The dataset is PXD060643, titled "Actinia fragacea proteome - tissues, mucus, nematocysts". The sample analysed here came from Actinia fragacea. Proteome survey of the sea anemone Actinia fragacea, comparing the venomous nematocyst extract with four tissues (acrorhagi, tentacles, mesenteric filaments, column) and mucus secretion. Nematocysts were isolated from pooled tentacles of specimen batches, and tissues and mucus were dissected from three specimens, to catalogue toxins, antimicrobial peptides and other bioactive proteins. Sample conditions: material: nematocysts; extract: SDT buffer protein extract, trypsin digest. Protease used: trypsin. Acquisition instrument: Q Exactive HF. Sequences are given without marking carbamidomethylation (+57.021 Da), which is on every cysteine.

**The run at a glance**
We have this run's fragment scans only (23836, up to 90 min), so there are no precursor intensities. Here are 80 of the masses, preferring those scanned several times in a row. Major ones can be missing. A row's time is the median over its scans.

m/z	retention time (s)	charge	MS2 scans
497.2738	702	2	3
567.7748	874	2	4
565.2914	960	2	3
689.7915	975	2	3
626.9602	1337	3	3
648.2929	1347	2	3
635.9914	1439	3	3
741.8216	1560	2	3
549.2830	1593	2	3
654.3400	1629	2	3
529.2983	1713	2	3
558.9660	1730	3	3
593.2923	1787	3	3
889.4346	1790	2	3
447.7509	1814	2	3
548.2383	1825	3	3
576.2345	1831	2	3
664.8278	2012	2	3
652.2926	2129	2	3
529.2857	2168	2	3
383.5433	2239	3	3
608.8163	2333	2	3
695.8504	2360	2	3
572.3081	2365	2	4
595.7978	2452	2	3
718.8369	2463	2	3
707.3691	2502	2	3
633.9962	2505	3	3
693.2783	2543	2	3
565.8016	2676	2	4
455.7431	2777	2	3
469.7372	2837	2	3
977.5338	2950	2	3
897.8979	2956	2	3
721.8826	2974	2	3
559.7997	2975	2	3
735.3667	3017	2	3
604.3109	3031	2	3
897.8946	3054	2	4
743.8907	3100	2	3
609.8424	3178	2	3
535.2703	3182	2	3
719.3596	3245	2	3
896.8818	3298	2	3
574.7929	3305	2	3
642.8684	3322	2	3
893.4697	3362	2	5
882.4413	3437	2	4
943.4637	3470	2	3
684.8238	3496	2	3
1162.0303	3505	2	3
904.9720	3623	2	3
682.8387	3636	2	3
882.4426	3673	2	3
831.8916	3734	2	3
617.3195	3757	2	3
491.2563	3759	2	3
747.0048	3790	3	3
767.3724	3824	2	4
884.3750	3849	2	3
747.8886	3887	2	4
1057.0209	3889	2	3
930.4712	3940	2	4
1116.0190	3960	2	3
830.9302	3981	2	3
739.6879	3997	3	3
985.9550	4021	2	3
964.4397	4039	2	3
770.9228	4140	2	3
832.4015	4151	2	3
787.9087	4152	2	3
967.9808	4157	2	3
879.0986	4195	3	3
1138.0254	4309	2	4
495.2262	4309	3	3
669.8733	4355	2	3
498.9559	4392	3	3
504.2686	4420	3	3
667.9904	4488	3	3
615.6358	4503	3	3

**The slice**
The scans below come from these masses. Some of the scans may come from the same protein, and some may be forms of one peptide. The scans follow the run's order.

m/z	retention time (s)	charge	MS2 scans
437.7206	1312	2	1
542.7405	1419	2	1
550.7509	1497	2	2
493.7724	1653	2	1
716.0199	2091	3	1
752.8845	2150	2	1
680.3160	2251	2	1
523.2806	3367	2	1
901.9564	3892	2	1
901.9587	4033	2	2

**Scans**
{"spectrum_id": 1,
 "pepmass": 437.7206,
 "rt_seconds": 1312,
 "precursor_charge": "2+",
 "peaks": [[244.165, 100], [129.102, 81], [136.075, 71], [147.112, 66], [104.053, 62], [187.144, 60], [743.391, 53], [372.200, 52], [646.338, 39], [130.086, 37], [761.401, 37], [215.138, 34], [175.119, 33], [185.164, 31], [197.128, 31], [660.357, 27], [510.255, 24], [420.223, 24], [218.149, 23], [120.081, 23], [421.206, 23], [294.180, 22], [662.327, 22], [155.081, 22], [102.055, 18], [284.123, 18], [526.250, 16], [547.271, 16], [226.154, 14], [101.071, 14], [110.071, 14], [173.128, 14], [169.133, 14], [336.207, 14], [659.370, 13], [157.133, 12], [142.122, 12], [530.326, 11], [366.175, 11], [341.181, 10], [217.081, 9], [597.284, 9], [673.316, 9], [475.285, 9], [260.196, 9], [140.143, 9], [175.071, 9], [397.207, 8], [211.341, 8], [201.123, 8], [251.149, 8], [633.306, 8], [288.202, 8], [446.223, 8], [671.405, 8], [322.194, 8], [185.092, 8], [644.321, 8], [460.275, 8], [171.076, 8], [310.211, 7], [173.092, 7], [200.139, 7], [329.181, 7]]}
Annotated peaks: y(1)-H2O = 129.102, y(1) = 147.112, immonium M = 104.053, y(7) = 743.391, y(7)++ = 372.200, y(6) = 646.338, y(1)-NH3 = 130.086, y(2) = 218.149, immonium E = 102.055, PGE internal = 284.123, PGELE internal = 526.250, PGELEA internal = 597.284, PGEL internal = 397.207, y(2)-NH3 = 201.123, y(4) = 460.275, y(2)-H2O = 200.139, y(3)-H2O = 329.181
Candidate peptides:
  MPGELEAK (prob. 0.99)
From: Lissencephaly-1 homolog (LOC116289357, A0A6P8HHR9, Actinia tenebrosa)
Probable co-eluting peptide: ITLTSDPK [z=2] - b(2) = 215.138, y(2) = 244.165, y(4) = 446.223, y(5) = 547.271, y(6) = 660.357, y(7) = 761.401

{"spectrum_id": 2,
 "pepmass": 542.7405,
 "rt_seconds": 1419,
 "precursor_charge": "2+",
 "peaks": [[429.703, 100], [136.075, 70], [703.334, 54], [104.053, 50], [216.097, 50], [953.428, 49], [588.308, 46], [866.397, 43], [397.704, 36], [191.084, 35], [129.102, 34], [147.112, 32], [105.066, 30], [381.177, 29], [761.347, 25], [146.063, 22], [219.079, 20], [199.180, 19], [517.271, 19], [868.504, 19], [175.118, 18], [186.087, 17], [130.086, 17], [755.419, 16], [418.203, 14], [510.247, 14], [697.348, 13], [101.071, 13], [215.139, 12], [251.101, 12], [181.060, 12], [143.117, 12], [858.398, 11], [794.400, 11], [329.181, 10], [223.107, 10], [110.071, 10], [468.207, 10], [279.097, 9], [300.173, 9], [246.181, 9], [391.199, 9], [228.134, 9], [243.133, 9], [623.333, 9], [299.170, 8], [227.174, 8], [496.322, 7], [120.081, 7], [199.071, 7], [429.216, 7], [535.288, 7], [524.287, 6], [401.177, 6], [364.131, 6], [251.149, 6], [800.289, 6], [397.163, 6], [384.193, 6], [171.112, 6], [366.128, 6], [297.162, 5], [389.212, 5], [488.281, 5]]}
Annotated peaks: immonium Y = 136.075, y(6) = 703.334, immonium M = 104.053, y(8) = 953.428, y(5) = 588.308, y(7) = 866.397, a(2) = 191.084, b(2) = 219.079, y(4) = 517.271, y(1) = 175.118, y(3) = 418.203, y(3)-NH3 = 401.177, b(3)-H2O = 364.131, SYD internal = 366.128
Candidate peptides:
  MSYDAVNER (prob. 0.99)
From: Mammalian ependymin-related protein 1-like (LOC116299597, A0A6P8IDB8, Actinia tenebrosa)

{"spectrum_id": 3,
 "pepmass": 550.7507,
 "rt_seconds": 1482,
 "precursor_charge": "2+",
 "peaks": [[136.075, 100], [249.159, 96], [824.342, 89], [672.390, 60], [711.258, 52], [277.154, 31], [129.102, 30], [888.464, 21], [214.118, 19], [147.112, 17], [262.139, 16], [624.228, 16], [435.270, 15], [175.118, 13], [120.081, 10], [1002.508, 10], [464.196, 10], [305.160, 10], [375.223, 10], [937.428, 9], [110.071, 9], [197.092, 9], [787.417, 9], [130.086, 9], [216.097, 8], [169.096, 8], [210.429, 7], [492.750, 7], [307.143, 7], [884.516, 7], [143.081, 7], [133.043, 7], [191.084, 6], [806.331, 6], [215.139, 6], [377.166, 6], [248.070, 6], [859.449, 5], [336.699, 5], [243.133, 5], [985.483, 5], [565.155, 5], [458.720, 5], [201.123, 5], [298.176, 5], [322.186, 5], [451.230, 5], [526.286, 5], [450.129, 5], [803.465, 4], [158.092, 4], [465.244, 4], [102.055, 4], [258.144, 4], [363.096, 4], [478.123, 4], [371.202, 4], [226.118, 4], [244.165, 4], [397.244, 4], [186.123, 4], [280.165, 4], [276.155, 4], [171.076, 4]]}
Annotated peaks: immonium Y = 136.075, a(2) = 249.159, y(7) = 824.342, y(6) = 711.258, b(2) = 277.154, y(1)-H2O = 129.102, y(1) = 147.112, y(2) = 262.139, y(5) = 624.228, y(4) = 464.196, y(8) = 937.428, y(1)-NH3 = 130.086, immonium C(cam) = 133.043, y(7)-H2O = 806.331, y(3) = 377.166, SC internal = 248.070, IS internal = 201.123, SCSD internal = 450.129, CSD internal = 363.096, CSDD internal = 478.123
Candidate peptides:
  YIISCSDDK (prob. 0.99)
From: Lissencephaly-1 homolog (LOC116289357, A0A6P8HHR9, Actinia tenebrosa)

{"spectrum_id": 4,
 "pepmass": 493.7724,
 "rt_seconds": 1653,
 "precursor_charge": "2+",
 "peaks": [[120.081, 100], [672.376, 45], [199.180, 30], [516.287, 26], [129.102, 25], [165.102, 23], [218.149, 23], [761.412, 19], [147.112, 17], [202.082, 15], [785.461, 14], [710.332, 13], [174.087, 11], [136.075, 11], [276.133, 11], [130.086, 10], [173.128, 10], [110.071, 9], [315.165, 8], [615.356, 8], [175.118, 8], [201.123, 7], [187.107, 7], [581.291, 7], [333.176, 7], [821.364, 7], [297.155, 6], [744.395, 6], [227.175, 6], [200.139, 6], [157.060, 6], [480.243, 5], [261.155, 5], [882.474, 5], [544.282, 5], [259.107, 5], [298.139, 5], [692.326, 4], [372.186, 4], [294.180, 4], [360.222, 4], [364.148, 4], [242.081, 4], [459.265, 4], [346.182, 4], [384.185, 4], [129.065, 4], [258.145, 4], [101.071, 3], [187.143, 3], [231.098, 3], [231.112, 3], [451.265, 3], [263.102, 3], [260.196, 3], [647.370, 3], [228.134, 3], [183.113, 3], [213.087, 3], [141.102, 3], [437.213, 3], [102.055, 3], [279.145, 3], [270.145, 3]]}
Annotated peaks: y(7) = 672.376, y(5) = 516.287, b(2) = 202.082, y(8) = 785.461, a(2) = 174.087, b(3) = 315.165, y(6) = 615.356, y(1) = 175.118, b(3)-H2O = 297.155, b(3)-NH3 = 298.139, b(4) = 372.186, y(4) = 459.265, y(3) = 346.182, SLG internal = 258.145
Candidate peptides:
  NSLGVGINGR (prob. 0.99)
From: non-specific serine/threonine protein kinase (LOC116305785, A0A6P8IX08, Actinia tenebrosa)

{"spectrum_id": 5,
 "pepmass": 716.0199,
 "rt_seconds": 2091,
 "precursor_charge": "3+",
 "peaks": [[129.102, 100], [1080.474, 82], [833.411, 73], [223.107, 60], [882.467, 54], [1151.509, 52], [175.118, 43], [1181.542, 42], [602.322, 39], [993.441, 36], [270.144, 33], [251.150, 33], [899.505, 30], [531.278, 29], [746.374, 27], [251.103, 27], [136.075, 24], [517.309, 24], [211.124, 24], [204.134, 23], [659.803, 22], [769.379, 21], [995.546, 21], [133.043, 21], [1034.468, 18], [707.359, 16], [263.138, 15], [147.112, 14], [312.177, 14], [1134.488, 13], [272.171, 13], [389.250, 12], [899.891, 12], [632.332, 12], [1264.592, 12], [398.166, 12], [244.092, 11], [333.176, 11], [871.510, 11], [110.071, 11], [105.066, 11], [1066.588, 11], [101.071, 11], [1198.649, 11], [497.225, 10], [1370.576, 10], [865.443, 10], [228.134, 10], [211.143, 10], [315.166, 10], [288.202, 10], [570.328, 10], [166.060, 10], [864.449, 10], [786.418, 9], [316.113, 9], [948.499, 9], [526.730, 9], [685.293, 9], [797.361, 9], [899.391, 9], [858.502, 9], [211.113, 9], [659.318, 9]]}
Annotated peaks: y(9) = 1080.474, y(7) = 833.411, b(9) = 882.467, y(10) = 1151.509, y(1) = 175.118, y(8) = 993.441, y(6) = 746.374, y(4) = 517.309, b(8) = 769.379, b(10) = 995.546, immonium C(cam) = 133.043, y(10)-NH3 = 1134.488, y(3) = 389.250, y(5) = 632.332, y(11) = 1264.592, PNAD internal = 398.166, ADG internal = 244.092, b(11) = 1066.588, immonium Q = 101.071, y(8)++ = 497.225, b(9)-NH3 = 865.443, b(2)-NH3 = 211.143, y(2) = 288.202, b(9)-H2O = 864.449
Candidate peptides:
  VKPNADGSLLASCSNDQTIR (prob. 0.90)
From: Lissencephaly-1 homolog (LOC116289357, A0A6P8HHR9, Actinia tenebrosa)
Probable co-eluting peptide: LSNRPAFLPTEGK [z=2] - y(1) = 147.112, y(2) = 204.134, b(3) = 315.166, y(3) = 333.176, y(5) = 531.278, b(8) = 899.505

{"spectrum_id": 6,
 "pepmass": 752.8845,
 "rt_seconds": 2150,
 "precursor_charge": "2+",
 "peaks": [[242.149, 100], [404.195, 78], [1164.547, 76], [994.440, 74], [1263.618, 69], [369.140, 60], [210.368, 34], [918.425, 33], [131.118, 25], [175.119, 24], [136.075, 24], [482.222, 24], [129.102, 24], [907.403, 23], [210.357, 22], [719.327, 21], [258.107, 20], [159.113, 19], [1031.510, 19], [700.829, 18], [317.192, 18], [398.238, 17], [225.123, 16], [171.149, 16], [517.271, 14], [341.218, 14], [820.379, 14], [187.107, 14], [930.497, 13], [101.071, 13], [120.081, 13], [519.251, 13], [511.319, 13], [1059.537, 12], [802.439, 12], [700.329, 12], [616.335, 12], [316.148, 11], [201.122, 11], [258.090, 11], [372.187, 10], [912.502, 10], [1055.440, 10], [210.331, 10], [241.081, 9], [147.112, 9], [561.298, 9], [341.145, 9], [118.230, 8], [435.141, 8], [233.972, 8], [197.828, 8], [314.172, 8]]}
Annotated peaks: b(2) = 242.149, y(12) = 1164.547, y(10) = 994.440, y(13) = 1263.618, y(1) = 175.119, y(9) = 907.403, y(7) = 719.327, DAA internal = 258.107, y(3) = 317.192, b(4) = 398.238, b(2)-NH3 = 225.123, b(3) = 341.218, y(8) = 820.379, immonium Q = 101.071, y(5) = 519.251, b(5) = 511.319, LS internal = 201.122
Candidate peptides:
  IQVGLSSTAESDAAR (prob. 0.99)
From: Conserved oligomeric Golgi complex subunit 4 (LOC116290739, A0A6P8HDE6, Actinia tenebrosa)

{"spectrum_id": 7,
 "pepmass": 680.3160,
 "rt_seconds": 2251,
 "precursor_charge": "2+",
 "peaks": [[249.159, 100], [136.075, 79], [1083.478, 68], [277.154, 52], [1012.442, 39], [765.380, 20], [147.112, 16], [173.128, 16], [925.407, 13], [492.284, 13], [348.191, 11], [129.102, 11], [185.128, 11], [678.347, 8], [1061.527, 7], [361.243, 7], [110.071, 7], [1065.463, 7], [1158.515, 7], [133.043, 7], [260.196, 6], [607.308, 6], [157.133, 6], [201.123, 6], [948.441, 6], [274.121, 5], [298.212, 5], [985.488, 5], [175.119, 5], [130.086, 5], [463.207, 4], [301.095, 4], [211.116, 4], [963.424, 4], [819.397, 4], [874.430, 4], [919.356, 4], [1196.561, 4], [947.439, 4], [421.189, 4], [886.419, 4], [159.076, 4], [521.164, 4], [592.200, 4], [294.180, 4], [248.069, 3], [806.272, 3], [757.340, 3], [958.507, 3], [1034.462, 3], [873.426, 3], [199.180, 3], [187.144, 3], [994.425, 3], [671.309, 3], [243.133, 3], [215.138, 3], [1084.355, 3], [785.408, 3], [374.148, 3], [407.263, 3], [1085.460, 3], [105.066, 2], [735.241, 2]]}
Annotated peaks: a(2) = 249.159, immonium Y = 136.075, y(10) = 1083.478, b(2) = 277.154, y(9) = 1012.442, y(7) = 765.380, y(1) = 147.112, y(8) = 925.407, y(4) = 492.284, b(3) = 348.191, y(1)-H2O = 129.102, LA internal = 185.128, y(6) = 678.347, y(3) = 361.243, y(10)-H2O = 1065.463, immonium C(cam) = 133.043, y(2) = 260.196, y(5) = 607.308, LA-CO internal = 157.133, y(1)-NH3 = 130.086, y(8)++ = 463.207, y(11) = 1196.561, AS internal = 159.076, SC internal = 248.069, TI-CO internal = 187.144, y(9)-H2O = 994.425, precursor-H2O++ = 671.309, TI internal = 215.138
Candidate peptides:
  YLASCSADMTIK (prob. 0.99)
From: Lissencephaly-1 homolog (LOC116289357, A0A6P8HHR9, Actinia tenebrosa)

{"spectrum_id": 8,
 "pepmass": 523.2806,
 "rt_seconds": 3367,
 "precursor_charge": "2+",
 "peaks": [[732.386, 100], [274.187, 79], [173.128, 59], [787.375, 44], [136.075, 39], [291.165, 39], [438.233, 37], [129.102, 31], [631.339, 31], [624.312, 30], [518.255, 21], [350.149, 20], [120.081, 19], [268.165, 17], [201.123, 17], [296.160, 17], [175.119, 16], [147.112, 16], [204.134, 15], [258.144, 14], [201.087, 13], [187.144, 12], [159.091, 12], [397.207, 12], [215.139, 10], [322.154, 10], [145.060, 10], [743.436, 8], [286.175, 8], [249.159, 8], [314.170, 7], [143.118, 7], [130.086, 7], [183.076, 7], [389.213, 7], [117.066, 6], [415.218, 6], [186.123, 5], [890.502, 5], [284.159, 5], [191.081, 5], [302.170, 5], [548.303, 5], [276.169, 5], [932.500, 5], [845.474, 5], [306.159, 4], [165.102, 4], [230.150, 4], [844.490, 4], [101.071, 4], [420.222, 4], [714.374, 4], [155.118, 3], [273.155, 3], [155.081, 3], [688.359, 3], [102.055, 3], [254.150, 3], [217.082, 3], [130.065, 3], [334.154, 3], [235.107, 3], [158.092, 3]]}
Annotated peaks: y(6) = 732.386, y(2) = 274.187, y(5) = 631.339, y(4) = 518.255, b(3)-H2O = 296.160, y(1) = 175.119, b(2) = 201.087, b(4)-H2O = 397.207, a(3) = 286.175, b(3) = 314.170, b(2)-H2O = 183.076, y(3) = 389.213, b(4) = 415.218, SIT-H2O internal = 284.159, SIT internal = 302.170, y(8) = 932.500, y(7) = 845.474, y(6)-H2O = 714.374, immonium E = 102.055, y(1)-NH3 = 158.092
Candidate peptides:
  (+42.01)-ASITIEDVR (prob. 0.99)
From: Uncharacterized protein LOC116302179 (LOC116302179, A0A6P8IKE6, Actinia tenebrosa)

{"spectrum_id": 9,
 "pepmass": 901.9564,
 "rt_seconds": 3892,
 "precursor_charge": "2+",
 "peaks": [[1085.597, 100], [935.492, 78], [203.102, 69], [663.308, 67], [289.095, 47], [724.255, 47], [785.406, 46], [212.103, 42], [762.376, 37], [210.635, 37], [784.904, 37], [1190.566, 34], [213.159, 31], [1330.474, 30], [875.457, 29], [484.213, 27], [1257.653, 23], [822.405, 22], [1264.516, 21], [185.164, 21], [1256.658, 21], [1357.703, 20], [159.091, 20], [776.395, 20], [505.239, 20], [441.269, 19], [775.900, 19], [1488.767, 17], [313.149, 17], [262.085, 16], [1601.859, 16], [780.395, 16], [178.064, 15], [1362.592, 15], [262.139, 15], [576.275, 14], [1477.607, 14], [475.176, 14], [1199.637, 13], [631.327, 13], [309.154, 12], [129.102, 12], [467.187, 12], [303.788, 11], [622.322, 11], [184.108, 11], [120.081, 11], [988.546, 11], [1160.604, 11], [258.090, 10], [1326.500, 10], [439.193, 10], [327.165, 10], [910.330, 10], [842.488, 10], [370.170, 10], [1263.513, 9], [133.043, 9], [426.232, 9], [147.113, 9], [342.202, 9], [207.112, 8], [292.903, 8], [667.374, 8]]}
Annotated peaks: y(10) = 1085.597, y(6) = 663.308, y(15)++ isotope = 785.406, y(7) = 762.376, y(15)++ = 784.904, y(8) = 875.457, PNTGN internal = 484.213, y(12) isotope = 1257.653, y(12) = 1256.658, y(13) = 1357.703, immonium W = 159.091, y(15)-NH3++ = 776.395, y(4) = 505.239, y(15)-H2O++ = 775.900, PNT internal = 313.149, y(2) = 262.139, y(5) = 576.275, y(11) = 1199.637, y(1)-H2O = 129.102, immonium F = 120.081, y(9) = 988.546, PNTG internal = 370.170, y(1) = 147.113, a(2) = 207.112
Candidate peptides:
  FSPNTGNPIIVSAGWDK (prob. 0.99)
From: Small ribosomal subunit protein RACK1 (LOC116294139, A0A6P8HXZ7, Actinia tenebrosa)

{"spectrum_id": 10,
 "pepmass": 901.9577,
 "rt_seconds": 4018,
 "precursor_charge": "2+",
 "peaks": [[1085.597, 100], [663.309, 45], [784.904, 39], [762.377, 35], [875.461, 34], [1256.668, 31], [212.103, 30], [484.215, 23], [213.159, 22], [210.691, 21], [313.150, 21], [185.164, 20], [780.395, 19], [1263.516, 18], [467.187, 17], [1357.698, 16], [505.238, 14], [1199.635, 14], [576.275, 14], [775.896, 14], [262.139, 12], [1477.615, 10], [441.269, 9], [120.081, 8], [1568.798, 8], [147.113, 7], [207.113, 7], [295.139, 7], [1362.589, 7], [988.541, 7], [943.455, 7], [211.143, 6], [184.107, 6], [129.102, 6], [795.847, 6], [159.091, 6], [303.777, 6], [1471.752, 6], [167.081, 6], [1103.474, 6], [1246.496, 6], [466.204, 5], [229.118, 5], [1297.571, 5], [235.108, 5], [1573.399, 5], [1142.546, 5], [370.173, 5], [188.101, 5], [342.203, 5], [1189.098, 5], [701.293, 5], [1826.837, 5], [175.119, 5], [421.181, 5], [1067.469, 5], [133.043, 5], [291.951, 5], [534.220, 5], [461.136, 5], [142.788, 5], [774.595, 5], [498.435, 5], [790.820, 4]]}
Same precursor as scan 9, but 2 min later. Shared peaks include that scan's y(7), y(8), y(9), y(10), y(11), y(12), y(13) and y(15)++.
Annotated peaks: y(10) = 1085.597, y(6) = 663.309, y(15)++ = 784.904, y(7) = 762.377, y(8) = 875.461, y(12) = 1256.668, PN internal = 212.103, PNTGN internal = 484.215, IV internal = 213.159, PNT internal = 313.150, IV-CO internal = 185.164, y(13) = 1357.698, y(4) = 505.238, y(11) = 1199.635, y(5) = 576.275, y(15)-H2O++ = 775.896, y(2) = 262.139, immonium F = 120.081, y(15) = 1568.798, y(1) = 147.113, a(2) = 207.113, PNT-H2O internal = 295.139, y(9) = 988.541, PI internal = 211.143, PN-CO internal = 184.107, y(1)-H2O = 129.102, immonium W = 159.091, y(14) = 1471.752, b(2) = 235.108, PNTG internal = 370.173, b(7)-NH3 = 701.293
Candidate peptides:
  FSPNTGNPIIVSAGWDK (prob. 0.99)
From: Small ribosomal subunit protein RACK1 (LOC116294139, A0A6P8HXZ7, Actinia tenebrosa)

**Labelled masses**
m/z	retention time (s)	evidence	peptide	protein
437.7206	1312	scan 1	MPGELEAK	Lissencephaly-1 homolog (A0A6P8HHR9)
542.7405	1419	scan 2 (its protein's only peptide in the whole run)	MSYDAVNER	Mammalian ependymin-related protein 1-like (A0A6P8IDB8) (rests on one peptide)
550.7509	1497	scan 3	YIISCSDDK	Lissencephaly-1 homolog (A0A6P8HHR9)
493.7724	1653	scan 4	NSLGVGINGR	non-specific serine/threonine protein kinase (A0A6P8IX08)
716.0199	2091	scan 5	VKPNADGSLLASCSNDQTIR	Lissencephaly-1 homolog (A0A6P8HHR9)
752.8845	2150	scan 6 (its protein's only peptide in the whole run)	IQVGLSSTAESDAAR	Conserved oligomeric Golgi complex subunit 4 (A0A6P8HDE6) (rests on one peptide)
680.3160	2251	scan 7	YLASCSADMTIK	Lissencephaly-1 homolog (A0A6P8HHR9)
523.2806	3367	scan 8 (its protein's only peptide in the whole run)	(+42.01)-ASITIEDVR	Uncharacterized protein LOC116302179 (A0A6P8IKE6) (rests on one peptide)
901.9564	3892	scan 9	FSPNTGNPIIVSAGWDK	Small ribosomal subunit protein RACK1 (A0A6P8HXZ7)
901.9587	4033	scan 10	FSPNTGNPIIVSAGWDK	Small ribosomal subunit protein RACK1 (A0A6P8HXZ7)

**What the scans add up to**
- Scans 1, 3, 5 and 7: 4 peptides of Lissencephaly-1 homolog (LOC116289357, A0A6P8HHR9, Actinia tenebrosa). These scans cover residues 37-44, 162-173, 238-257 and 351-359 of its 409 residues.